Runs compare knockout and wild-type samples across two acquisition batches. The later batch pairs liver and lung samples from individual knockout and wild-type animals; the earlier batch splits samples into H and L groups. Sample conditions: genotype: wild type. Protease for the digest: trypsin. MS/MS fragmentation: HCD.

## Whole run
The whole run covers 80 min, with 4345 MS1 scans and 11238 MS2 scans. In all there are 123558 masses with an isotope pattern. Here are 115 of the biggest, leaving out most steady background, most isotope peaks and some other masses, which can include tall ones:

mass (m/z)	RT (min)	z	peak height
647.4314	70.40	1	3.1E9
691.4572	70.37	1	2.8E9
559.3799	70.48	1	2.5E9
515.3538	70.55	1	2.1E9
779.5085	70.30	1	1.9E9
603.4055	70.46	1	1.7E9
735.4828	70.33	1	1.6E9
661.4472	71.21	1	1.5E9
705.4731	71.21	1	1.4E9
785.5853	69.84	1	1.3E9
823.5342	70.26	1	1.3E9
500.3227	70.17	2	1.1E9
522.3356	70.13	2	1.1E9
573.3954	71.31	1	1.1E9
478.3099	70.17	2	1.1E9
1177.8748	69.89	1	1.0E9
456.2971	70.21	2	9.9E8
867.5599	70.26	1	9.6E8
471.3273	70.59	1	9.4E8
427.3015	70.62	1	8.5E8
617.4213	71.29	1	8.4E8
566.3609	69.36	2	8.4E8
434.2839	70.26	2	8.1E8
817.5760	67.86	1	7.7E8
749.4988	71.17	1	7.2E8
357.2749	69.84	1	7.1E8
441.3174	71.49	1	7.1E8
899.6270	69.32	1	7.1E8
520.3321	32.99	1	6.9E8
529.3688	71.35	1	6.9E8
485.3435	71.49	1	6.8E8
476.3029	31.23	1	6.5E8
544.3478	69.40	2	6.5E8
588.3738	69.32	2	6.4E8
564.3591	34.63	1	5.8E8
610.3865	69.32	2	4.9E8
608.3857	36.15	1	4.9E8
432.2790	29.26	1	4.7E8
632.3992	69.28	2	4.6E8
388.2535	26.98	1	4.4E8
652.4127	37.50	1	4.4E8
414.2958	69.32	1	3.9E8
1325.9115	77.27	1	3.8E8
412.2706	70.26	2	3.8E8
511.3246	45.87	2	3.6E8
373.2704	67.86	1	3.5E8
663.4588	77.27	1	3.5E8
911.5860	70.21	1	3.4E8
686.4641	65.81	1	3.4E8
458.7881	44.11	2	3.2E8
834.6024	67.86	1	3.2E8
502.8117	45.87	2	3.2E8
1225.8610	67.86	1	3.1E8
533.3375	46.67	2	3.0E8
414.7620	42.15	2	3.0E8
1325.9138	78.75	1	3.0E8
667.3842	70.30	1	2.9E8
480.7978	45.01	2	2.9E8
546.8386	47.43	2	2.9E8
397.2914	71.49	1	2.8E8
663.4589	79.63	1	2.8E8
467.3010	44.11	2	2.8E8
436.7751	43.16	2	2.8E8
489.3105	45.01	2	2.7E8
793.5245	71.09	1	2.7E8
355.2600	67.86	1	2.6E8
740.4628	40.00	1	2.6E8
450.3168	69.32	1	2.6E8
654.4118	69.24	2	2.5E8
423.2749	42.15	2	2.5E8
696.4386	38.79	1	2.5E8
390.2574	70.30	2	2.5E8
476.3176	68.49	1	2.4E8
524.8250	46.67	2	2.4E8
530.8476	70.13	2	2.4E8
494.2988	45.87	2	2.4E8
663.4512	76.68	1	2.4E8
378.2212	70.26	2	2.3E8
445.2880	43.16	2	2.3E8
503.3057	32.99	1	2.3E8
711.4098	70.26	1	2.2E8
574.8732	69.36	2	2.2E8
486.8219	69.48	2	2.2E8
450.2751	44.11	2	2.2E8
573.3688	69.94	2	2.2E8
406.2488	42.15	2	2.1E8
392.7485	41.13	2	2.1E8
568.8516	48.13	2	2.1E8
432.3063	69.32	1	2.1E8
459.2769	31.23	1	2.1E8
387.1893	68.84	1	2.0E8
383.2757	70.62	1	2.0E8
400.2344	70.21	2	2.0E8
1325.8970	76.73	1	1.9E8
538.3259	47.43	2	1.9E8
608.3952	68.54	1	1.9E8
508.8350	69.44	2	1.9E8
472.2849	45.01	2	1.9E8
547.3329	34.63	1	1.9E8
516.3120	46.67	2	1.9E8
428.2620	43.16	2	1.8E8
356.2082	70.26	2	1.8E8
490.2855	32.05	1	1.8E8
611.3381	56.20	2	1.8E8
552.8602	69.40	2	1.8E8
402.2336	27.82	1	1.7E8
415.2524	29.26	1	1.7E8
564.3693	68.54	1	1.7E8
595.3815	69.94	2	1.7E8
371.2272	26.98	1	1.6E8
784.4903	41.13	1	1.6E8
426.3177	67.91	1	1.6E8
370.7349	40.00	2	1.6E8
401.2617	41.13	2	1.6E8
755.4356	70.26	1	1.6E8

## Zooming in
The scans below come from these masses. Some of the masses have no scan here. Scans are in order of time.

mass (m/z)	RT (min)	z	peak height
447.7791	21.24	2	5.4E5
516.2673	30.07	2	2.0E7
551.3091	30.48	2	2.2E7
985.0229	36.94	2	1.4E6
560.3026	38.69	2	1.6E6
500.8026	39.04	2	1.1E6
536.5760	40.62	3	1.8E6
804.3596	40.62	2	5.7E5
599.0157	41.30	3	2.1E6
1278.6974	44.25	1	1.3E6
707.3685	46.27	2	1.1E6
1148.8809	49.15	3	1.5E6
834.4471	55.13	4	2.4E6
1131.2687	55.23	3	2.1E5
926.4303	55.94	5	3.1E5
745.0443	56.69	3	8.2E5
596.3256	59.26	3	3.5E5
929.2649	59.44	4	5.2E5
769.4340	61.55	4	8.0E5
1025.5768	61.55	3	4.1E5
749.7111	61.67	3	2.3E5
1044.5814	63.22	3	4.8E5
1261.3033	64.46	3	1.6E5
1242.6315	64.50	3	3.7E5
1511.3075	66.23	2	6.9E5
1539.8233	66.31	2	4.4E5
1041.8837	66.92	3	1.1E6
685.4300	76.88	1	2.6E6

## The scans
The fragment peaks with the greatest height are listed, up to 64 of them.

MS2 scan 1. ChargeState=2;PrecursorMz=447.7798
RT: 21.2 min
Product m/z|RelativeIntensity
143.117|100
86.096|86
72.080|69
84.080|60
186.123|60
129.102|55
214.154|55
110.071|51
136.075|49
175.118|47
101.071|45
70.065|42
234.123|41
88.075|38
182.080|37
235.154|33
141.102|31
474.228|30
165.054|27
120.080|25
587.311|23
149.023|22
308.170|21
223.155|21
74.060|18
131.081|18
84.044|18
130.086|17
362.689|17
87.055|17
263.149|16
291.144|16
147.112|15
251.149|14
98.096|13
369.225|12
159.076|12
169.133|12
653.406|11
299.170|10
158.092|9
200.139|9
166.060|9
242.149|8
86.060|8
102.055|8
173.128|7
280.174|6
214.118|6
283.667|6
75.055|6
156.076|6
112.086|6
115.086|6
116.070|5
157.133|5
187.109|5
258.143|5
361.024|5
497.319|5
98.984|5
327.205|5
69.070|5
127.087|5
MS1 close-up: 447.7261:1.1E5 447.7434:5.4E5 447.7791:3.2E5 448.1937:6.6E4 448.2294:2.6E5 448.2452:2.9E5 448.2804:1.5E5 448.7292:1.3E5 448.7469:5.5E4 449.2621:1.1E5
Candidates:
* [Carbamidomethyl]-AIGVKPPR | less likely, 30%
* another sequence or form | more likely than not, 70%
Fragment ions:
- immonium P, 70.065
- immonium V, 72.080
- immonium K-NH3, 84.080
- immonium L/I, 86.096
- a1, 101.071
- immonium R-NH3, 112.086
- y1-NH3, 158.092
- y1, 175.118
- a2, 214.154
- b2, 242.149
- b3, 299.170
- y6²⁺, 327.205
- y3, 369.225
- y4, 497.319
- y6, 653.406

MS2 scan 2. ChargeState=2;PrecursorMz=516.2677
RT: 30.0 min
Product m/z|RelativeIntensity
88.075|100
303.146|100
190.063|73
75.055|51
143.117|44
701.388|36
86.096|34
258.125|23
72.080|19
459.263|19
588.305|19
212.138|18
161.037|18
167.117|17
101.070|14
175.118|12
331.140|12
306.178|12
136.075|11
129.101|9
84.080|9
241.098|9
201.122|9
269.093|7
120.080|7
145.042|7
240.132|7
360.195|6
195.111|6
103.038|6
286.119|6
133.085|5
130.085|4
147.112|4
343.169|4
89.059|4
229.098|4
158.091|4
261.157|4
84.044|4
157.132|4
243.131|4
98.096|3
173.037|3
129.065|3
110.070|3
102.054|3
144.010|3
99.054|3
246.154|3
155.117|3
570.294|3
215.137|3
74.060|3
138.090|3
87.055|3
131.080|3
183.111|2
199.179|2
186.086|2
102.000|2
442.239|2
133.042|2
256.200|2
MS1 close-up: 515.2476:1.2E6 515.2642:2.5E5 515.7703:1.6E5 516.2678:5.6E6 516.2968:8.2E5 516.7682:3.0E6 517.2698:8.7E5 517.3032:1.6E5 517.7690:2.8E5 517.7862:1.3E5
Candidates: unidentified

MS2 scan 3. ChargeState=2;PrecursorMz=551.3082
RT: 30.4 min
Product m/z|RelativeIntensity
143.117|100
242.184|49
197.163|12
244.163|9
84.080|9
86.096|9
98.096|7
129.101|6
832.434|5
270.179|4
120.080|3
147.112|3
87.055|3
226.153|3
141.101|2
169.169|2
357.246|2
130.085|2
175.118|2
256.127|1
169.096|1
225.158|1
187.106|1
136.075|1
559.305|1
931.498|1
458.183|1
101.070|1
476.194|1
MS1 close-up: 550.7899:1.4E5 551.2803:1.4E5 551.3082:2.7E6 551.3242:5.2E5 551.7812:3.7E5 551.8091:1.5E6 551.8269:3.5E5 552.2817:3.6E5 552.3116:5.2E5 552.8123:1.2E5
Candidates:
* [Carbamidomethyl]-LVSSVSDLPK | more likely than not, 75%
* another sequence or form | less likely, 25%
Fragment ions:
- immonium K-NH3, 84.080
- immonium L/I, 86.096
- y1-H2O, 129.101
- y1-NH3, 130.085
- a1, 143.117
- y1, 147.112
- internal VS-H2O, 169.096
- internal VS, 187.106
- y2-H2O, 226.153
- a2, 242.184
- y2, 244.163
- b2, 270.179
- y3, 357.246
- y5, 559.305
- y8, 832.434
- y9, 931.498

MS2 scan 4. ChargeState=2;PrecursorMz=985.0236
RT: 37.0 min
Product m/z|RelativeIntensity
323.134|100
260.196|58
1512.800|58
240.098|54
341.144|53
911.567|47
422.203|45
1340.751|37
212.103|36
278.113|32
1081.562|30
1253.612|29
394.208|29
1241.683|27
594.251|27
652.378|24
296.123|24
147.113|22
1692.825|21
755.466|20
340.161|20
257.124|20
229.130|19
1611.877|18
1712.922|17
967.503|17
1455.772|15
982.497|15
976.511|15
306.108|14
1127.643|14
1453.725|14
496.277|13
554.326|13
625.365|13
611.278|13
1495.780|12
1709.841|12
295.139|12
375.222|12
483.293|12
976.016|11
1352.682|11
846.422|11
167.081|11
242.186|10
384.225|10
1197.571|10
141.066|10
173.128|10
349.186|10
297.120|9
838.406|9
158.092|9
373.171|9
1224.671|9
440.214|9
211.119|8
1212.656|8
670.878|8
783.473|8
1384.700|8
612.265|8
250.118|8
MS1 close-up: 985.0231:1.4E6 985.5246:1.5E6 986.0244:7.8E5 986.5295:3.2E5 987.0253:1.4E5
Candidates: no confident match

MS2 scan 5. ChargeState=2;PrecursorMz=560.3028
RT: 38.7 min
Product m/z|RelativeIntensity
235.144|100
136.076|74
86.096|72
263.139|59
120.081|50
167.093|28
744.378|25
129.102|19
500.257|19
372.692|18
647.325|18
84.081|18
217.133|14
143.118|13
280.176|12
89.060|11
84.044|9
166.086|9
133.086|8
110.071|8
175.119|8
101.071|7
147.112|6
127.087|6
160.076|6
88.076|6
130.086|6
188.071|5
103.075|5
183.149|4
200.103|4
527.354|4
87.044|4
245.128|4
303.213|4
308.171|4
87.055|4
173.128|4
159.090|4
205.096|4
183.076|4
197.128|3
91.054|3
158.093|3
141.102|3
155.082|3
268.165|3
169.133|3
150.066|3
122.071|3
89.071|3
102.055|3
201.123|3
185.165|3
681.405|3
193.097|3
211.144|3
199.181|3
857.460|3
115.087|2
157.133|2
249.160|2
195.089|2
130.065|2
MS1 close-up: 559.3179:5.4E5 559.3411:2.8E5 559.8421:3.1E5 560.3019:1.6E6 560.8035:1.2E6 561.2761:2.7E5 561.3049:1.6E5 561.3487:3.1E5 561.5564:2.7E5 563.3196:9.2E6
Candidates:
* VYLPFGNGPR | almost certain, 98%
Fragment ions:
- immonium L/I, 86.096
- immonium N, 87.055
- immonium F, 120.081
- internal GP-CO, 127.087
- immonium Y, 136.076
- internal GP, 155.082
- y1-NH3, 158.093
- y1, 175.119
- internal LP-CO, 183.149
- internal FG, 205.096
- internal LP, 211.144
- a2, 235.144
- b2-H2O, 245.128
- b2, 263.139
- y7²⁺, 372.692
- y5, 500.257
- y6, 647.325
- y7, 744.378
- y8, 857.460

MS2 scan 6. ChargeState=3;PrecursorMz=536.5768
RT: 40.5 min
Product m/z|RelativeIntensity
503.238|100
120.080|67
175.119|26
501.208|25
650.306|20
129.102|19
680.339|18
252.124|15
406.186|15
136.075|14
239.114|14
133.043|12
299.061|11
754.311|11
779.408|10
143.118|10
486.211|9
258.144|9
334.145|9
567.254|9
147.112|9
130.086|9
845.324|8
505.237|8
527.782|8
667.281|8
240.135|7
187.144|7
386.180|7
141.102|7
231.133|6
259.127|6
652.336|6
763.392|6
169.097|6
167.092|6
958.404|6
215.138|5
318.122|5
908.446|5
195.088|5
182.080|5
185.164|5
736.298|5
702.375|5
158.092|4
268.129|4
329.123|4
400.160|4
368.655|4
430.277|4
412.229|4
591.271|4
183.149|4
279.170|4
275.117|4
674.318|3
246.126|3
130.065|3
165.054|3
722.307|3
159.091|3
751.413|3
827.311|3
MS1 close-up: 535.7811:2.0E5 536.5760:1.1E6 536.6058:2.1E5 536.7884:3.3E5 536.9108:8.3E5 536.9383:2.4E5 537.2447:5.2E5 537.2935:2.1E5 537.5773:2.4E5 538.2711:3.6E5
Candidates:
* THFDPSC[Carbamidomethyl]LFPAC[Carbamidomethyl]R | almost certain, 99%
Fragment ions:
- immonium F, 120.080
- immonium C(cam), 133.043
- internal PA-CO, 141.102
- y1-NH3, 158.092
- internal PA, 169.097
- y1, 175.119
- b2, 239.114
- y4²⁺, 252.124
- y2-NH3, 318.122
- b6-H2O²⁺, 334.145
- b3, 386.180
- internal HFD, 400.160
- y3, 406.186
- y4-NH3, 486.211
- b4, 501.208
- y4, 503.238
- y5, 650.306
- b6-H2O, 667.281
- y6, 763.392
- b7-H2O, 827.311
- b7, 845.324
- b8, 958.404

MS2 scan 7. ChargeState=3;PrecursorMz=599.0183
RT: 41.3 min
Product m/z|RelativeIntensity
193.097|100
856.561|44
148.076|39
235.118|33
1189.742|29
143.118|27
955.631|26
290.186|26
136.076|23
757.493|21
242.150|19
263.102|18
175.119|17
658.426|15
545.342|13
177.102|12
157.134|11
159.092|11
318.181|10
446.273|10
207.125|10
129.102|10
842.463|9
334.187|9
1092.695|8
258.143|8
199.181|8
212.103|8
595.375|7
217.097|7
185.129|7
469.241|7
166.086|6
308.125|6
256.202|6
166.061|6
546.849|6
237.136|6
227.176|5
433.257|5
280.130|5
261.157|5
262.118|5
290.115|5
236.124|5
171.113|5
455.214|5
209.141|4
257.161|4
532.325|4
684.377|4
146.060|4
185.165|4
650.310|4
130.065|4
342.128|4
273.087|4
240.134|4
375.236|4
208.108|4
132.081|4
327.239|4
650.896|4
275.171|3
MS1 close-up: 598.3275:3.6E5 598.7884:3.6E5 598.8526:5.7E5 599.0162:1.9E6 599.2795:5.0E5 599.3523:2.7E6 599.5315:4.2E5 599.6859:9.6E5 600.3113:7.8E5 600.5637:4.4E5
Candidates:
* [Carbamidomethyl]-YSGLQPHVVVLVATVR | about even, 40%
* another sequence or form | about even, 60%
Fragment ions:
- immonium Y, 136.076
- internal GL-CO, 143.118
- internal GL, 171.113
- y1, 175.119
- a1, 193.097
- internal PH-CO, 207.125
- internal HV-CO, 209.141
- internal PH, 235.118
- internal PH+i, 236.124
- internal HV, 237.136
- internal SGL-H2O, 240.134
- internal LQ, 242.150
- y2-NH3, 257.161
- internal SGL, 258.143
- a2, 280.130
- b2-H2O, 290.115
- b2, 308.125
- internal PHV, 334.187
- y3, 375.236
- internal PHVV, 433.257
- y4, 446.273
- internal PHVVV, 532.325
- y5, 545.342
- y10²⁺, 546.849
- y11²⁺, 595.375
- y12-NH3²⁺, 650.896
- y6, 658.426
- y7, 757.493
- y8, 856.561
- y9, 955.631
- y10, 1092.695
- y11, 1189.742

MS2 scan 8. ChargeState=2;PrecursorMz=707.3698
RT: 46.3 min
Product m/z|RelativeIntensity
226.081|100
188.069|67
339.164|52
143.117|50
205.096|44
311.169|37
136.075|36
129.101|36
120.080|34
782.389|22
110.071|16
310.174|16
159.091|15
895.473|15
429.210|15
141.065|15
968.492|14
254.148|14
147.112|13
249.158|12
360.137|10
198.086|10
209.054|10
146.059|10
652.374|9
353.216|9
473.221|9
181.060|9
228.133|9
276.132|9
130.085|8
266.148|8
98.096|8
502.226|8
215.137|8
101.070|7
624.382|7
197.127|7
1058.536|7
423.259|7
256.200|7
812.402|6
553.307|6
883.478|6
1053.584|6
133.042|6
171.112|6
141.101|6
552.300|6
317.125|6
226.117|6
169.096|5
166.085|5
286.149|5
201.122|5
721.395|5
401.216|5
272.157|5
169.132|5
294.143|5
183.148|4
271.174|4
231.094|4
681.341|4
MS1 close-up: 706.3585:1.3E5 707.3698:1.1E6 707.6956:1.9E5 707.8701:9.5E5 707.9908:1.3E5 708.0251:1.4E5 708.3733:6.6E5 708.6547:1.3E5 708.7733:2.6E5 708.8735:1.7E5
Candidates:
* REPLGVC[Carbamidomethyl]VGIGAW | highly likely, 90%
Fragment ions:
- immonium C(cam), 133.042
- immonium W, 159.091
- y1, 205.096
- y2, 276.132
- b2, 286.149
- b5, 553.307
- a6, 624.382
- b6, 652.374
- b7, 812.402
- b9, 968.492

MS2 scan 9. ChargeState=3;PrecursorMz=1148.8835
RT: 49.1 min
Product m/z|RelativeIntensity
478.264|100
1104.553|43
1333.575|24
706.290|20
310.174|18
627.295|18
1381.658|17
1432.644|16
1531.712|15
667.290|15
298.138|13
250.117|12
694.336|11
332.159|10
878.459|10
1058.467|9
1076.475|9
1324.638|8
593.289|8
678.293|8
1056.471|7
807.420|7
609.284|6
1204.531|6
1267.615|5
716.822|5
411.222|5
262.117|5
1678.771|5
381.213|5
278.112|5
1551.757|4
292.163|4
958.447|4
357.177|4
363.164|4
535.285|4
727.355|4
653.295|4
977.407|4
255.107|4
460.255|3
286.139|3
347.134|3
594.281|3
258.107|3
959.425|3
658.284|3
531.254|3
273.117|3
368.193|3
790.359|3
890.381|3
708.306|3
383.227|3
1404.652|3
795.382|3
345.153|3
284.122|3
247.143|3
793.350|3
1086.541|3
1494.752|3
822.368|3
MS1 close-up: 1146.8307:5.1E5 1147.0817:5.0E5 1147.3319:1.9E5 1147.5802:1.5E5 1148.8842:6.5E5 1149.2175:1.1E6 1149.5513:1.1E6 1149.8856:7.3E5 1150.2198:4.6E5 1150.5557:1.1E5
Candidates:
* [Carbamidomethyl]-GYSFGHPSSVAGEVVFNTGLGGYPEALTDPAYK | more likely than not, 65%
* another sequence or form | less likely, 35%
Fragment ions:
- internal VF, 247.143
- a2, 250.117
- internal NTG-H2O, 255.107
- internal AGE, 258.107
- internal FN, 262.117
- internal NTG, 273.117
- b2, 278.112
- internal DPA, 284.122
- internal GEV, 286.139
- y2-H2O, 292.163
- internal PEA, 298.138
- y2, 310.174
- internal PAY, 332.159
- internal FNT-H2O, 345.153
- b3-H2O, 347.134
- internal VAGE, 357.177
- internal FNT, 363.164
- y3, 381.213
- internal PEAL, 411.222
- y4-H2O, 460.255
- y4, 478.264
- y5, 593.289
- internal PEALTD, 627.295
- b13-H2O²⁺, 658.284
- b13²⁺, 667.290
- a6, 678.293
- y6, 694.336
- b6, 706.290
- b14²⁺, 716.822
- y7, 807.420
- y8, 878.459
- b8, 890.381
- b9, 977.407
- b10-H2O, 1058.467
- b10, 1076.475
- y10-H2O, 1086.541
- y10, 1104.553
- b12, 1204.531
- y11, 1267.615
- y12, 1324.638
- b13, 1333.575
- y13, 1381.658
- a14, 1404.652
- b14, 1432.644
- y14, 1494.752
- b15, 1531.712
- y15, 1551.757
- b16, 1678.771

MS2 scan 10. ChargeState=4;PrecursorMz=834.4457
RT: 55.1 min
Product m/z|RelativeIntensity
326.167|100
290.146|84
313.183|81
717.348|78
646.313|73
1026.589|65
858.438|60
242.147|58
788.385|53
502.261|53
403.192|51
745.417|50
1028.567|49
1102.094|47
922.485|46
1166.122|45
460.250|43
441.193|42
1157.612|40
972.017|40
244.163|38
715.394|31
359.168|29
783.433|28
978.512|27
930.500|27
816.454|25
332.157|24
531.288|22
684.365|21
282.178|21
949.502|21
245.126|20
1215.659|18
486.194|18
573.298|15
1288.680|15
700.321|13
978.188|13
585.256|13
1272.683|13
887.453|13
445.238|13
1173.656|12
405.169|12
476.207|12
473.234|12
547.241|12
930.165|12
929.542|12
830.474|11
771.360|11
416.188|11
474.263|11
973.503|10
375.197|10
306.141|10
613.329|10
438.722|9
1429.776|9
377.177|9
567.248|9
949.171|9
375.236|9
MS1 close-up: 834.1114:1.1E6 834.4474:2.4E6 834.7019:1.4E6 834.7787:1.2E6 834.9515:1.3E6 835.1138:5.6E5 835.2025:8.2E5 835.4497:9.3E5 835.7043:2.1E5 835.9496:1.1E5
Candidates:
* AFAISGPFNVQFLVKGNDVLVIEC[Carbamidomethyl]NLRASR | highly likely, 90%
Fragment ions:
- y2-NH3, 245.126
- b3, 290.146
- internal PFN, 359.168
- internal VQF, 375.197
- internal GPFN, 416.188
- y7²⁺, 438.722
- y12²⁺, 715.394
- y15²⁺, 858.438
- b17-NH3²⁺, 887.453
- y16²⁺, 922.485
- y24³⁺, 930.165
- y24³⁺+i, 930.500
- y25³⁺, 949.171
- y25³⁺+i, 949.502
- y17²⁺, 972.017
- y26³⁺, 978.188
- y18²⁺, 1028.567
- y19²⁺, 1102.094
- y20-NH3²⁺, 1157.612
- y20²⁺, 1166.122
- y21²⁺, 1215.659
- y22²⁺, 1272.683
- y12, 1429.776

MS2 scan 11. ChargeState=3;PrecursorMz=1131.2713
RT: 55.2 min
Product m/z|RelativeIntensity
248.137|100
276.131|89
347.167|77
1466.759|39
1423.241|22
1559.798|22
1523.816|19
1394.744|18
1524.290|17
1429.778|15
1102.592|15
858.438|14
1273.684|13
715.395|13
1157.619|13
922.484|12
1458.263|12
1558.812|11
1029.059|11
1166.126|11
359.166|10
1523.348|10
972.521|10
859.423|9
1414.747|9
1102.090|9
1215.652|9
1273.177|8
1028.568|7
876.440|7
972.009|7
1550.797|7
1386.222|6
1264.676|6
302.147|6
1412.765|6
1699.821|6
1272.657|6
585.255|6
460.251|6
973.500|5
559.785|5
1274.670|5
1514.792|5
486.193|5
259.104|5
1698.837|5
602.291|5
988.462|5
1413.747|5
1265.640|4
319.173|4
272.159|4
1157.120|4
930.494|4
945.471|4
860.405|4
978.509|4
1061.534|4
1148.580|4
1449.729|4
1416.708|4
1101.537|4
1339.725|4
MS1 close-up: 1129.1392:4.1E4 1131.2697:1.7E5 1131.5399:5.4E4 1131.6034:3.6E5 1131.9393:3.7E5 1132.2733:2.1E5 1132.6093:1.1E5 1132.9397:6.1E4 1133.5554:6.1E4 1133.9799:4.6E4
Against scan 10, this peptide measures about 57.04 Da heavier. Recurring here: scan 10's y15²⁺, y16²⁺, y17²⁺, y18²⁺, y19²⁺, y20²⁺, y21²⁺ and y22²⁺.
Candidates:
* [Carbamidomethyl]-AFAISGPFNVQFLVKGNDVLVIEC[Carbamidomethyl]NLRASR | more likely than not, 70%
* another sequence or form | less likely, 30%
Fragment ions:
- a2, 248.137
- internal AIS, 272.159
- b2, 276.131
- internal GPF, 302.147
- a3, 319.173
- b3, 347.167
- internal PFN, 359.166
- b4, 460.251
- y9²⁺, 559.785
- y12²⁺, 715.395
- y15²⁺, 858.438
- y7-NH3, 859.423
- y7, 876.440
- y16²⁺, 922.484
- y17²⁺, 972.009
- b18-NH3²⁺, 973.500
- y8-NH3, 988.462
- y18²⁺, 1028.568
- b10, 1061.534
- y9-NH3, 1101.537
- y19²⁺, 1102.090
- y19²⁺+i, 1102.592
- y20-H2O²⁺, 1157.120
- y20-NH3²⁺, 1157.619
- y20²⁺, 1166.126
- y21²⁺, 1215.652
- y22²⁺, 1272.657
- y24-NH3²⁺, 1386.222
- y24²⁺, 1394.744
- y12-NH3, 1412.765
- y25-NH3²⁺, 1414.747
- y25²⁺, 1423.241
- y12, 1429.778
- b13, 1449.729
- y26-NH3²⁺, 1458.263
- y26²⁺, 1466.759
- y27-NH3²⁺, 1514.792
- y28²⁺, 1558.812
- y15-NH3, 1698.837

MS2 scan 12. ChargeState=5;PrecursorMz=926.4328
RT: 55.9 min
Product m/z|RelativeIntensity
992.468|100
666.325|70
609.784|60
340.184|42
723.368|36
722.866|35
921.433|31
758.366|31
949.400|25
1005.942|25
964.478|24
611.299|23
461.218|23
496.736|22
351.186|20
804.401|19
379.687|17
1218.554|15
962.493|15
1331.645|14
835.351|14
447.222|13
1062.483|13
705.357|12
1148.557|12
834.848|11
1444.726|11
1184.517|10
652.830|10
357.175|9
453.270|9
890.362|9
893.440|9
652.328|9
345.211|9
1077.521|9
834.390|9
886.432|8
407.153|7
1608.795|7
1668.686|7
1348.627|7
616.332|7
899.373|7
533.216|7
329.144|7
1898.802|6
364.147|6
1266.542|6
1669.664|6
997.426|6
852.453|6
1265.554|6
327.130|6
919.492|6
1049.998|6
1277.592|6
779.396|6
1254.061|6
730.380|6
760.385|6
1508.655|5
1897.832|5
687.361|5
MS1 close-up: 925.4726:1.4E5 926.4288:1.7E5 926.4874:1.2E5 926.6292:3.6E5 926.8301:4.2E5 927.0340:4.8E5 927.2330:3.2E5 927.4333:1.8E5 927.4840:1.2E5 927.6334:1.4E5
Candidates:
* [Carbamidomethyl]-RHPYFYAPELLYYAEQYNEILTQC[Carbamidomethyl]C[Carbamidomethyl]AEADKESC[Carbamidomethyl]LTPK | about even, 60%
* RH[Carbamidomethyl]PYFYAPELLYYAEQYNEILTQC[Carbamidomethyl]C[Carbamidomethyl]AEADKESC[Carbamidomethyl]LTPK | less likely, 10%
* another sequence or form | less likely, 30%
The doubt is over which residue is modified.
Fragment ions, assuming the first:
- internal YY, 327.130
- internal AEQ, 329.144
- internal PEL, 340.184
- y3, 345.211
- b2, 351.186
- internal NEI, 357.175
- internal YAE, 364.147
- b5²⁺, 379.687
- internal YNE, 407.153
- internal PELL, 453.270
- b6²⁺, 461.218
- b7²⁺, 496.736
- b9²⁺, 609.784
- b4, 611.299
- internal PELLY, 616.332
- b10²⁺, 666.325
- y6, 705.357
- b11²⁺, 722.866
- b11²⁺+i, 723.368
- b5, 758.366
- internal PELLYY, 779.396
- b12²⁺, 804.401
- y7, 834.390
- y14²⁺, 834.848
- y14²⁺+i, 835.351
- y15-NH3²⁺, 890.362
- a6, 893.440
- b6, 921.433
- y16²⁺, 949.400
- y8, 962.493
- a7, 964.478
- b7, 992.468
- y17-NH3²⁺, 997.426
- y17²⁺, 1005.942
- b16²⁺, 1049.998
- y18²⁺, 1062.483
- y9, 1077.521
- y10, 1148.557
- b28³⁺, 1184.517
- b9, 1218.554
- y21²⁺, 1265.554
- y11, 1277.592
- b10, 1331.645
- y12, 1348.627
- b11, 1444.726
- y13, 1508.655
- y14, 1668.686
- b30²⁺, 1897.832

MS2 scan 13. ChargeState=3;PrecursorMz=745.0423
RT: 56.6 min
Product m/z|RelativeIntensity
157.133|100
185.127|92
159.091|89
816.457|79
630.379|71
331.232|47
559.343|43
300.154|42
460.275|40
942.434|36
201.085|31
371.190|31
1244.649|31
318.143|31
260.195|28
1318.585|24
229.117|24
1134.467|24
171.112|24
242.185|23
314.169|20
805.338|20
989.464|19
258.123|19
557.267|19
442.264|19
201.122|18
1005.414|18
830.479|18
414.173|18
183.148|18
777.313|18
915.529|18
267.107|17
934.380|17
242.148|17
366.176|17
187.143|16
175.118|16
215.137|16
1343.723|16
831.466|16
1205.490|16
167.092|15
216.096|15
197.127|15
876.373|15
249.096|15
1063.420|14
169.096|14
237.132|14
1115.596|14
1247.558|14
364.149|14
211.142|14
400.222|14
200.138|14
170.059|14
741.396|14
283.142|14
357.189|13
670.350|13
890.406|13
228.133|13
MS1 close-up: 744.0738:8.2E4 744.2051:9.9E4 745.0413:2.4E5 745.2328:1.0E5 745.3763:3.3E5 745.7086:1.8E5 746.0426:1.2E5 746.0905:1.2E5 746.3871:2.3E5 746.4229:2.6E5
Candidates:
* IAEYFEHVEEAVWAVEALK | almost certain, 99%
Fragment ions:
- a2, 157.133
- immonium W, 159.091
- internal AV, 171.112
- b2, 185.127
- internal AE, 201.085
- internal VE-CO, 201.122
- internal VE, 229.117
- internal HV, 237.132
- y2-H2O, 242.185
- internal EH-H2O, 249.096
- internal WA, 258.123
- y2, 260.195
- internal EH, 267.107
- internal EAV, 300.154
- b3, 314.169
- y3, 331.232
- internal AVW, 357.189
- internal AEY, 364.149
- internal EHV, 366.176
- internal AVEA, 371.190
- y7-NH3²⁺, 400.222
- internal FEH, 414.173
- y4-H2O, 442.264
- y4, 460.275
- y5, 559.343
- y6, 630.379
- y7, 816.457
- b7, 890.406
- y8, 915.529
- b8, 989.464
- y10, 1115.596
- y11, 1244.649
- b10, 1247.558
- b11, 1318.585
- y12, 1343.723

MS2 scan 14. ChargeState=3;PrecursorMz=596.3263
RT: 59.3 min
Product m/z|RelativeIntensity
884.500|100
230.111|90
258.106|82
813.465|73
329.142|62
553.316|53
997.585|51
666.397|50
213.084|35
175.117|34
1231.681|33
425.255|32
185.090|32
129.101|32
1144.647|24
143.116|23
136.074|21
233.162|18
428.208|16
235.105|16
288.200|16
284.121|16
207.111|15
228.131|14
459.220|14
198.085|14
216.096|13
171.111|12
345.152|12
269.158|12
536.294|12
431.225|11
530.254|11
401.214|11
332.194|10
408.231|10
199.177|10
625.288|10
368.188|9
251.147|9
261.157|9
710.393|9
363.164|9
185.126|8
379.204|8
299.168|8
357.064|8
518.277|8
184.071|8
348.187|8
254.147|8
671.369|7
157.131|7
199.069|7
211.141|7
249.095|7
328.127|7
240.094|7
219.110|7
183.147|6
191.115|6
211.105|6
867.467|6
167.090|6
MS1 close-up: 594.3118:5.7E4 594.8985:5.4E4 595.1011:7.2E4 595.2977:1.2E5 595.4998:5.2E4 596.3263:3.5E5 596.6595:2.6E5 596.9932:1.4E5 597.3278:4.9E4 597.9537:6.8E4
Candidates:
* [Carbamidomethyl]-AEAVQSFLAFIQHLR | more likely than not, 75%
* another sequence or form | less likely, 25%
Fragment ions:
- internal AV-CO, 143.116
- internal LA-CO, 157.131
- internal AV, 171.111
- y1, 175.117
- internal LA, 185.126
- internal AF-CO, 191.115
- internal QS-H2O, 198.085
- internal SF-CO, 207.111
- internal QS, 216.096
- internal AF, 219.110
- internal VQ, 228.131
- a2, 230.111
- internal FL-CO, 233.162
- internal SF, 235.105
- b2-H2O, 240.094
- internal HL, 251.147
- b2, 258.106
- internal FL, 261.157
- y2, 288.200
- internal AVQ, 299.168
- b3, 329.142
- internal FLA, 332.194
- internal QSF-H2O, 345.152
- internal SFL, 348.187
- internal QSF, 363.164
- internal IQH, 379.204
- y3-NH3, 408.231
- y3, 425.255
- b4, 428.208
- y4-NH3, 536.294
- y4, 553.316
- b6-H2O, 625.288
- y5, 666.397
- y11-H2O²⁺, 671.369
- y6, 813.465
- y7-NH3, 867.467
- y7, 884.500
- y8, 997.585
- y9, 1144.647
- y10, 1231.681

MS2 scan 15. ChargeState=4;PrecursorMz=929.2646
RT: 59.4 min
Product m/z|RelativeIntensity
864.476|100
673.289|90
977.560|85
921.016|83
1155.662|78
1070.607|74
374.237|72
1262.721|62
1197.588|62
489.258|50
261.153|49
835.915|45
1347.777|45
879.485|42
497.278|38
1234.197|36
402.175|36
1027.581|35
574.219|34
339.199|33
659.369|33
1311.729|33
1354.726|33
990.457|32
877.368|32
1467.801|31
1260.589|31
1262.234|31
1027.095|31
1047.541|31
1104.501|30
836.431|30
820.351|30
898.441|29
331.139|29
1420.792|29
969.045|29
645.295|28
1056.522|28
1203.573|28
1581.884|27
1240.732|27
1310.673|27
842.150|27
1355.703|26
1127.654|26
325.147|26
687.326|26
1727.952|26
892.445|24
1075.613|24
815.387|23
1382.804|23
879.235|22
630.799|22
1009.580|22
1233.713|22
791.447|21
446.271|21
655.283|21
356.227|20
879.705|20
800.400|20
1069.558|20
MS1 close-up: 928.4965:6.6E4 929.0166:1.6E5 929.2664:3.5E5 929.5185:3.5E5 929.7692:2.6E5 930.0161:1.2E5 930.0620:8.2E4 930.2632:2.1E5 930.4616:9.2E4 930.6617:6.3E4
Candidates:
* VTPGSTC[Carbamidomethyl]AVFGLGGVGLSVIIGC[Carbamidomethyl]KAAGAARIIAVDINK isolated at M+1 | highly likely, 90%
Fragment ions:
- y2, 261.153
- internal C[Carbamidomethyl]AV, 331.139
- y3-H2O, 356.227
- y3, 374.237
- y4, 489.258
- y6, 659.369
- y17²⁺, 864.476
- y18²⁺, 921.016
- y19-NH3²⁺, 969.045
- y19²⁺, 977.560
- y20²⁺, 1027.095
- y21²⁺, 1070.607
- y23²⁺, 1155.662
- y25²⁺, 1233.713
- y12, 1240.732
- y26²⁺, 1262.234
- y14, 1382.804
- y29²⁺, 1420.792
- y17, 1727.952

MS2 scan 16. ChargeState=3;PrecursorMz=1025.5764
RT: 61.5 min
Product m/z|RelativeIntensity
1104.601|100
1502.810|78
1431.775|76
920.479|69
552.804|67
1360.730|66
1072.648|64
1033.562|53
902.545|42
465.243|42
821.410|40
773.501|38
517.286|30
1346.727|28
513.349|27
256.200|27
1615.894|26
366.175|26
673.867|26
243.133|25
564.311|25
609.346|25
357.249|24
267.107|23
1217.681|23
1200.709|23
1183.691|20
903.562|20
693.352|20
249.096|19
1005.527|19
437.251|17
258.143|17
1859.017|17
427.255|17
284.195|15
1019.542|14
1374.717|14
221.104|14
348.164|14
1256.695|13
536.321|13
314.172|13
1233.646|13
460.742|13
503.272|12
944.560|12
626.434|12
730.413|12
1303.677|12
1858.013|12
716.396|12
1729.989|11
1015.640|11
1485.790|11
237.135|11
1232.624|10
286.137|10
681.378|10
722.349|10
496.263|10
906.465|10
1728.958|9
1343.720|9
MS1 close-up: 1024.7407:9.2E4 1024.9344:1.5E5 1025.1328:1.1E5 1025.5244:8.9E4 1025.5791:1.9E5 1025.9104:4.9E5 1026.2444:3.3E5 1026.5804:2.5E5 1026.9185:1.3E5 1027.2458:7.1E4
Candidates:
* VVEHVEQVLAIELLAAC[Carbamidomethyl]QGIEFLRPLK | almost certain, 99%
Fragment ions:
- internal HV, 237.135
- internal IE, 243.133
- internal EH-H2O, 249.096
- internal EH, 267.107
- internal VLA, 284.195
- internal AIE, 314.172
- internal VEH-H2O, 348.164
- y3, 357.249
- internal VEH, 366.175
- internal LAIE, 427.255
- a4, 437.251
- b8²⁺, 460.742
- b4, 465.243
- y4, 513.349
- b9²⁺, 517.286
- a5, 536.321
- b10²⁺, 552.804
- b5, 564.311
- b11²⁺, 609.346
- y5, 626.434
- b12²⁺, 673.867
- b6, 693.352
- y12²⁺, 716.396
- b13²⁺, 730.413
- y6, 773.501
- b7, 821.410
- y7, 902.545
- b8, 920.479
- b9, 1033.562
- y9, 1072.648
- b10, 1104.601
- y10, 1200.709
- b11, 1217.681
- y11-NH3, 1343.720
- b12, 1346.727
- y11, 1360.730
- y12, 1431.775
- y13-NH3, 1485.790
- y13, 1502.810
- y14, 1615.894
- y16, 1858.013
- y16+i, 1859.017

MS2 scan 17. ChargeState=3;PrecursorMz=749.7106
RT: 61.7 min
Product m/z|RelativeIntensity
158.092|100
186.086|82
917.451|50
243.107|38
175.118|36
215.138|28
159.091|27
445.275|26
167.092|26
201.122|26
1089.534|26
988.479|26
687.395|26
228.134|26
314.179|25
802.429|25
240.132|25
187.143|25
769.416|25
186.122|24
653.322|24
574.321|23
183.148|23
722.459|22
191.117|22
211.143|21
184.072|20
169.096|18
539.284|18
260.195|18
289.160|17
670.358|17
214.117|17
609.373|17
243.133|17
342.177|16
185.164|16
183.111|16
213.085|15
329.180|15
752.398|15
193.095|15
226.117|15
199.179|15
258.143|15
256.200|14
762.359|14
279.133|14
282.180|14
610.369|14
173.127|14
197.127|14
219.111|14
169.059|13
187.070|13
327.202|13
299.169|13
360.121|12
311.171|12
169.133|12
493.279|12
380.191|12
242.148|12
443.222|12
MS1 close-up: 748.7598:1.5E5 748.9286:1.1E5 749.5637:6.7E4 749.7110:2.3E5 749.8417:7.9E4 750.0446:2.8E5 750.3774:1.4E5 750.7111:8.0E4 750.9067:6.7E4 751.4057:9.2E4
Candidates:
* [Carbamidomethyl]-GAGVTLNVLEM[Oxidation]TADDLENALK | more likely than not, 75%
* another sequence or form | less likely, 25%
Fragment ions:
- a2, 158.092
- b2, 186.086
- internal AGV, 228.134
- internal GVT-H2O, 240.132
- b3, 243.107
- internal GVT, 258.143
- y2, 260.195
- internal NAL, 299.169
- internal TLN-H2O, 311.171
- a4, 314.179
- internal LNV, 327.202
- internal TLN, 329.180
- b4, 342.177
- b5, 443.222
- y4, 445.275
- y5, 574.321
- b7-NH3, 653.322
- b7, 670.358
- y6, 687.395
- b8-NH3, 752.398
- b8, 769.416
- y7, 802.429
- y8, 917.451
- y9, 988.479
- y10, 1089.534

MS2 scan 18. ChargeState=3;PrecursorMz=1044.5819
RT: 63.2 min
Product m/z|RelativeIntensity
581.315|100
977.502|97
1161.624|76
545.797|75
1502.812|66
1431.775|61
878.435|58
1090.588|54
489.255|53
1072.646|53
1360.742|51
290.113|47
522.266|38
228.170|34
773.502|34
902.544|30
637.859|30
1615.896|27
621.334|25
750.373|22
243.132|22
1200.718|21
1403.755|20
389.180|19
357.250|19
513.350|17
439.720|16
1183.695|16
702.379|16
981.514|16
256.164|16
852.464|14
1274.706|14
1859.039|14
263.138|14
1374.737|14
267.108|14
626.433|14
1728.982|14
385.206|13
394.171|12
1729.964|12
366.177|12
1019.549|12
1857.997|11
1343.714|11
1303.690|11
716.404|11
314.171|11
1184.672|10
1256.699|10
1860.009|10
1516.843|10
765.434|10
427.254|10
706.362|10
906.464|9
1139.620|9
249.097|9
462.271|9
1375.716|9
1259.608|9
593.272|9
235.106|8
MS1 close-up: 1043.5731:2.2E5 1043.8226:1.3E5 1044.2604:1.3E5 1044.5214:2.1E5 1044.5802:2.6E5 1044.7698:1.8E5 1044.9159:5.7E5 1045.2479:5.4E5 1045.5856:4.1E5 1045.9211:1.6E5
Against scan 16, the neutral mass is about 57.02 Da heavier. Recurring here: that scan's y6, y7, y9, y10, y11, y12, y13 and y14. Shifted by that mass: scan 16's b4 to 522.266, b5 to 621.334, b6 to 750.373, b7 to 878.435, b8 to 977.502.
Candidates:
* [Carbamidomethyl]-VVEHVEQVLAIELLAAC[Carbamidomethyl]QGIEFLRPLK | more likely than not, 65%
* another sequence or form | less likely, 35%
Fragment ions:
- a2, 228.170
- internal IE, 243.132
- internal EH-H2O, 249.097
- b2, 256.164
- internal EH, 267.108
- internal AIE, 314.171
- y3, 357.250
- internal VEH, 366.177
- b3, 385.206
- internal LAIE, 427.254
- b7²⁺, 439.720
- b8²⁺, 489.255
- y4, 513.350
- b4, 522.266
- b9²⁺, 545.797
- b10²⁺, 581.315
- b5, 621.334
- y5, 626.433
- b11²⁺, 637.859
- b12²⁺, 702.379
- b6, 750.373
- y6, 773.502
- b7, 878.435
- y7, 902.544
- b8, 977.502
- y9, 1072.646
- b9, 1090.588
- b10, 1161.624
- y10, 1200.718
- b11-H2O, 1256.699
- b11, 1274.706
- y11-NH3, 1343.714
- y11, 1360.742
- b12, 1403.755
- y12, 1431.775
- y13, 1502.812
- b13, 1516.843
- y14, 1615.896
- y15, 1728.982

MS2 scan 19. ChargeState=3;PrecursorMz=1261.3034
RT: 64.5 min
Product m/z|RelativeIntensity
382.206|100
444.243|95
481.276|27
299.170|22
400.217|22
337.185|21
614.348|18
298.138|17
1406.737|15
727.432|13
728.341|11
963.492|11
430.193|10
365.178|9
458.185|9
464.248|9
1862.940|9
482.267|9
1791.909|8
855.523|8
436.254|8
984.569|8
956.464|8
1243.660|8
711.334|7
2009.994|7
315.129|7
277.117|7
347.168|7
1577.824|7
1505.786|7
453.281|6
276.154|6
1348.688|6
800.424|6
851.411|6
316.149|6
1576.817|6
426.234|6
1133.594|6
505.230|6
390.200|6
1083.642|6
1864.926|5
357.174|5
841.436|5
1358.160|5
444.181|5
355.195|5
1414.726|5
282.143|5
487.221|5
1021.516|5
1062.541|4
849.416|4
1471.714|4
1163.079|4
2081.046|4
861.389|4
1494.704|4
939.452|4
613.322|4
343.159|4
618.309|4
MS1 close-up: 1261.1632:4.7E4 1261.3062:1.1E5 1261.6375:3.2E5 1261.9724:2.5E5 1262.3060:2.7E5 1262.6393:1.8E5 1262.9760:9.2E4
Candidates:
* [Carbamidomethyl]-AGLTVNDIDIFEINEAFASQAVYC[Carbamidomethyl]VEKLGIPAEK | more likely than not, 70%
* another sequence or form | less likely, 30%
Fragment ions:
- y2, 276.154
- internal FE, 277.117
- internal PAE, 298.138
- b3, 299.170
- internal NEA, 315.129
- internal NDI, 343.159
- internal EIN, 357.174
- b4-H2O, 382.206
- internal IFE, 390.200
- b4, 400.217
- y4-H2O, 426.234
- internal TVND, 430.193
- y4, 444.243
- internal NDID, 458.185
- b5-H2O, 481.276
- internal DIFE, 505.230
- b6, 613.322
- y6, 614.348
- b7-NH3, 711.334
- y7, 727.432
- b8, 841.436
- y8, 855.523
- b9, 956.464
- y9, 984.569
- y10, 1083.642
- y11, 1243.660
- y12, 1406.737
- y13, 1505.786
- y14, 1576.817
- y14+i, 1577.824
- y16, 1791.909
- y17, 1862.940
- y19, 2081.046

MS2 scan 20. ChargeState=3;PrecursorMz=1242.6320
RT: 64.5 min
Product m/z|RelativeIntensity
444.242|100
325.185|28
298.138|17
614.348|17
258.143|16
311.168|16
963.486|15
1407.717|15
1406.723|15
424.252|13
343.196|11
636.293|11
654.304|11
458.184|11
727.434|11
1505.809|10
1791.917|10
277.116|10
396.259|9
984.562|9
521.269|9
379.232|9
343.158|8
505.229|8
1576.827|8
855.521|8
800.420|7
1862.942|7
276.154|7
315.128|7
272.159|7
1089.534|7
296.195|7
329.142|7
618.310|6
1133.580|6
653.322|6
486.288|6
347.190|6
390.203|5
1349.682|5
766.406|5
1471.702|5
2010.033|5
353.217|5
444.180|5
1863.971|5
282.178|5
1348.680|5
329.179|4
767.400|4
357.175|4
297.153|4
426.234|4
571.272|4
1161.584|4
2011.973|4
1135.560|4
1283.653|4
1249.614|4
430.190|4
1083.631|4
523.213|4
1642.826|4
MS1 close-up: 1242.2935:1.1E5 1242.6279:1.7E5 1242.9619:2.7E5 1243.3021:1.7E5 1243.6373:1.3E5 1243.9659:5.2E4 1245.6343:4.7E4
Candidates:
* AGLTVNDIDIFEINEAFASQAVYC[Carbamidomethyl]VEKLGIPAEK isolated at M+1 | more likely than not, 75%
* AGLTVNDIDIFEIN[Deamidated]EAFASQAVYC[Carbamidomethyl]VEKLGIPAEK | less likely, 10%
The extra dalton could be deamidation or an isotope peak.
Fragment ions, assuming the first:
- y2-H2O, 258.143
- internal GLT, 272.159
- y2, 276.154
- internal FE, 277.116
- internal IPA, 282.178
- internal PAE, 298.138
- internal NEA, 315.128
- b4-H2O, 325.185
- internal VND, 329.142
- y3-H2O, 329.179
- internal NDI, 343.158
- b4, 343.196
- y3, 347.190
- internal EIN, 357.175
- internal IFE, 390.203
- b5-H2O, 424.252
- y4-H2O, 426.234
- internal TVND, 430.190
- y4, 444.242
- internal NDID, 458.184
- internal DIFE, 505.229
- y6, 614.348
- b7-H2O, 653.322
- b7-NH3, 654.304
- y7, 727.434
- b8-H2O, 766.406
- b8-NH3, 767.400
- y8, 855.521
- y9, 984.562
- y10, 1083.631
- y23²⁺, 1283.653
- y24-NH3²⁺, 1348.680
- y12, 1406.723
- y12+i, 1407.717
- y13, 1505.809
- y14, 1576.827
- y16, 1791.917
- b17, 1862.942
- y18, 2010.033

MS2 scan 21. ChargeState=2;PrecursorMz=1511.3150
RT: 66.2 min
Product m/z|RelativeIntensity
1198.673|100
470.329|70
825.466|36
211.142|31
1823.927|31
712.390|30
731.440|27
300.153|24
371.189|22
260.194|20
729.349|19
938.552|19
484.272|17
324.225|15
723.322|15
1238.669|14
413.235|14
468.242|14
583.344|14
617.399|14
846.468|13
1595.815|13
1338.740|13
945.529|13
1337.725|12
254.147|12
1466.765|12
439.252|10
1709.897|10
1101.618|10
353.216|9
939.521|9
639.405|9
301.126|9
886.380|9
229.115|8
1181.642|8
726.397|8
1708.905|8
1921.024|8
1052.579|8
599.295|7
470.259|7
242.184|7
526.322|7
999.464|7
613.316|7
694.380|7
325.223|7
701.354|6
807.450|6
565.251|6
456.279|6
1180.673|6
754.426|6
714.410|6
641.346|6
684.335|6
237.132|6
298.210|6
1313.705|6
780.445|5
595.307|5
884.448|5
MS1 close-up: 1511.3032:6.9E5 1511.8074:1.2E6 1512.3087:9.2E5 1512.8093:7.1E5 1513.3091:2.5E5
Candidates:
* ADIALVELLYHVEELDPGVVDNFPLLK | almost certain, 99%
Fragment ions:
- internal PL, 211.142
- internal DI, 229.115
- internal HV, 237.132
- y2-H2O, 242.184
- internal PGV, 254.147
- y2, 260.194
- internal IAL, 298.210
- b3, 300.153
- internal YH, 301.126
- internal PLL, 324.225
- internal PGVV, 353.216
- b4, 371.189
- internal DIAL, 413.235
- a5, 456.279
- internal PGVVD, 468.242
- y4, 470.329
- b5, 484.272
- b6, 583.344
- y5, 617.399
- b7-H2O, 694.380
- b7, 712.390
- y6-NH3, 714.410
- y6, 731.440
- b8-H2O, 807.450
- b8, 825.466
- y7, 846.468
- b9, 938.552
- y8, 945.529
- b10, 1101.618
- y11-H2O, 1180.673
- y11-NH3, 1181.642
- y11, 1198.673
- b11, 1238.669
- y12, 1313.705
- b12, 1337.725
- b12+i, 1338.740
- b13, 1466.765
- b14, 1595.815
- b15, 1708.905
- b15+i, 1709.897
- b16, 1823.927

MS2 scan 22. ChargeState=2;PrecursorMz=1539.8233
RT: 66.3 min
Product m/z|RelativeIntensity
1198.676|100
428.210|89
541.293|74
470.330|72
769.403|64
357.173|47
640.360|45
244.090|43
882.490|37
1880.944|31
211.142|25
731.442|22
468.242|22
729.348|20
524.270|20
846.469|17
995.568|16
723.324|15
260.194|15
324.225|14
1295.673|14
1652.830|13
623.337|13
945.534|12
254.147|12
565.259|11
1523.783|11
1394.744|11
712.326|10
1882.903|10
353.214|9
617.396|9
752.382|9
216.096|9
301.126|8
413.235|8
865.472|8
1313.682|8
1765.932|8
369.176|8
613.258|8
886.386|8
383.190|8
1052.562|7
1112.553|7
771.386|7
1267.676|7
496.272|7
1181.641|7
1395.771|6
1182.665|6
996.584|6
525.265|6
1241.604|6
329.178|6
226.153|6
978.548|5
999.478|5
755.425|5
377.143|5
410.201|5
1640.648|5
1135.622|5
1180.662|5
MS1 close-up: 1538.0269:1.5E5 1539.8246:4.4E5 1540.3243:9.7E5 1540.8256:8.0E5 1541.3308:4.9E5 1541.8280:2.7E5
Compared with scan 21, this peptide measures about 57.02 Da heavier. Recurring here: that scan's y2, y4, y5, y6, y7, y8 and y11. Shifted by that mass: scan 21's b3 to 357.173, b4 to 428.210, b5 to 541.293, b6 to 640.360, b7 to 769.403.
Candidates:
* [Carbamidomethyl]-ADIALVELLYHVEELDPGVVDNFPLLK | more likely than not, 75%
* another sequence or form | less likely, 25%
Fragment ions:
- internal PL, 211.142
- a2, 216.096
- b2, 244.090
- internal PGV, 254.147
- y2, 260.194
- internal YH, 301.126
- internal PLL, 324.225
- a3, 329.178
- internal PGVV, 353.214
- b3, 357.173
- internal DPGV, 369.176
- internal DNF, 377.143
- internal LDPG, 383.190
- b4-H2O, 410.201
- internal DIAL, 413.235
- b4, 428.210
- internal PGVVD, 468.242
- y4, 470.330
- b5, 541.293
- y5, 617.396
- b6, 640.360
- y6, 731.442
- b7, 769.403
- y7, 846.469
- b8, 882.490
- y8, 945.534
- b9, 995.568
- y11-H2O, 1180.662
- y11-NH3, 1181.641
- y11, 1198.676
- b12, 1394.744
- b13, 1523.783
- b14, 1652.830
- b15, 1765.932
- b16, 1880.944

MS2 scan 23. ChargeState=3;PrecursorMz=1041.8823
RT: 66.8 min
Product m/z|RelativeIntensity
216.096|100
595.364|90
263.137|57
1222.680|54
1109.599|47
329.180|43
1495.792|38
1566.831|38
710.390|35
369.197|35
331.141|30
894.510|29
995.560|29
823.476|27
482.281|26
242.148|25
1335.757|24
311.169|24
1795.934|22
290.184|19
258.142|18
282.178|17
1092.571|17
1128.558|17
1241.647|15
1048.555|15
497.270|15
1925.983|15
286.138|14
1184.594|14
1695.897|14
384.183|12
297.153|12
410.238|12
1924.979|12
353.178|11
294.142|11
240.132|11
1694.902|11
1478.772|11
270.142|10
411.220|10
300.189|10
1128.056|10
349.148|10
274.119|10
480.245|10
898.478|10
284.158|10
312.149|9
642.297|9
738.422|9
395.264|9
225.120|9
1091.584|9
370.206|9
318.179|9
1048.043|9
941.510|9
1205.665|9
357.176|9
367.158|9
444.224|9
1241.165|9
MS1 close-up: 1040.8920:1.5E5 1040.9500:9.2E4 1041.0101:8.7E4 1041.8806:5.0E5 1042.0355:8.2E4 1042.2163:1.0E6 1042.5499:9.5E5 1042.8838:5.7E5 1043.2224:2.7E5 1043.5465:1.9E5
Candidates:
* SQLQSVLLC[Carbamidomethyl]GIETQAC[Carbamidomethyl]ILNTALDLLH[Carbamidomethyl]R | more likely than not, 75%
* another sequence or form | less likely, 25%
Fragment ions:
- b2, 216.096
- internal QL, 242.148
- internal LC[Carbamidomethyl], 274.119
- internal SVL-H2O, 282.178
- internal SVL, 300.189
- b3-H2O, 311.169
- b3-NH3, 312.149
- b3, 329.180
- internal LC[Carbamidomethyl]G, 331.141
- y2, 369.197
- internal QLQ, 370.206
- internal LLC[Carbamidomethyl]G, 444.224
- y3, 482.281
- y4, 595.364
- y5, 710.390
- y6, 823.476
- y7, 894.510
- y15²⁺, 898.478
- y8, 995.560
- y18²⁺, 1048.043
- y9-H2O, 1091.584
- y9-NH3, 1092.571
- y9, 1109.599
- y19²⁺, 1128.056
- y19²⁺+i, 1128.558
- y20²⁺, 1184.594
- y10-NH3, 1205.665
- y10, 1222.680
- y11, 1335.757
- y12-NH3, 1478.772
- y12, 1495.792
- y13, 1566.831
- y14, 1694.902
- y14+i, 1695.897
- y15, 1795.934
- y16, 1924.979
- y16+i, 1925.983

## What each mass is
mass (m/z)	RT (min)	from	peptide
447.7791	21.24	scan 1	[Carbamidomethyl]-AIGVKPPR (only a guess)
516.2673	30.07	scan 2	unassigned
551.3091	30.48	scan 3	[Carbamidomethyl]-LVSSVSDLPK (uncertain)
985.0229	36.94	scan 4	unassigned
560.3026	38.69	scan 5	VYLPFGNGPR
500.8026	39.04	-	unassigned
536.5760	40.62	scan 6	THFDPSC[Carbamidomethyl]LFPAC[Carbamidomethyl]R
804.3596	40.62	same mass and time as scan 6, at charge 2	THFDPSC[Carbamidomethyl]LFPAC[Carbamidomethyl]R
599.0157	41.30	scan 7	[Carbamidomethyl]-YSGLQPHVVVLVATVR (only a guess)
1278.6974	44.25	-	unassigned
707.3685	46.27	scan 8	REPLGVC[Carbamidomethyl]VGIGAW
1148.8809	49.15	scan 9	[Carbamidomethyl]-GYSFGHPSSVAGEVVFNTGLGGYPEALTDPAYK (uncertain)
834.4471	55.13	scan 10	AFAISGPFNVQFLVKGNDVLVIEC[Carbamidomethyl]NLRASR
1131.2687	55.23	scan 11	[Carbamidomethyl]-AFAISGPFNVQFLVKGNDVLVIEC[Carbamidomethyl]NLRASR (uncertain)
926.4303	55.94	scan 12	[Carbamidomethyl]-RHPYFYAPELLYYAEQYNEILTQC[Carbamidomethyl]C[Carbamidomethyl]AEADKESC[Carbamidomethyl]LTPK (uncertain)
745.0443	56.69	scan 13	IAEYFEHVEEAVWAVEALK
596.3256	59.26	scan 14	[Carbamidomethyl]-AEAVQSFLAFIQHLR (uncertain)
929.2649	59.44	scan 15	VTPGSTC[Carbamidomethyl]AVFGLGGVGLSVIIGC[Carbamidomethyl]KAAGAARIIAVDINK isolated at M+1
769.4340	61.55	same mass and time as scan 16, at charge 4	VVEHVEQVLAIELLAAC[Carbamidomethyl]QGIEFLRPLK
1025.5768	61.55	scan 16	VVEHVEQVLAIELLAAC[Carbamidomethyl]QGIEFLRPLK
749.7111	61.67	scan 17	[Carbamidomethyl]-GAGVTLNVLEM[Oxidation]TADDLENALK (uncertain)
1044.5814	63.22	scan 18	[Carbamidomethyl]-VVEHVEQVLAIELLAAC[Carbamidomethyl]QGIEFLRPLK (uncertain)
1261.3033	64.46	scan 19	[Carbamidomethyl]-AGLTVNDIDIFEINEAFASQAVYC[Carbamidomethyl]VEKLGIPAEK (uncertain)
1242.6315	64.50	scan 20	AGLTVNDIDIFEINEAFASQAVYC[Carbamidomethyl]VEKLGIPAEK isolated at M+1 (uncertain)
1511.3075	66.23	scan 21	ADIALVELLYHVEELDPGVVDNFPLLK
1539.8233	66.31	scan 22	[Carbamidomethyl]-ADIALVELLYHVEELDPGVVDNFPLLK (uncertain)
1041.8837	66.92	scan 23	SQLQSVLLC[Carbamidomethyl]GIETQAC[Carbamidomethyl]ILNTALDLLH[Carbamidomethyl]R (uncertain)
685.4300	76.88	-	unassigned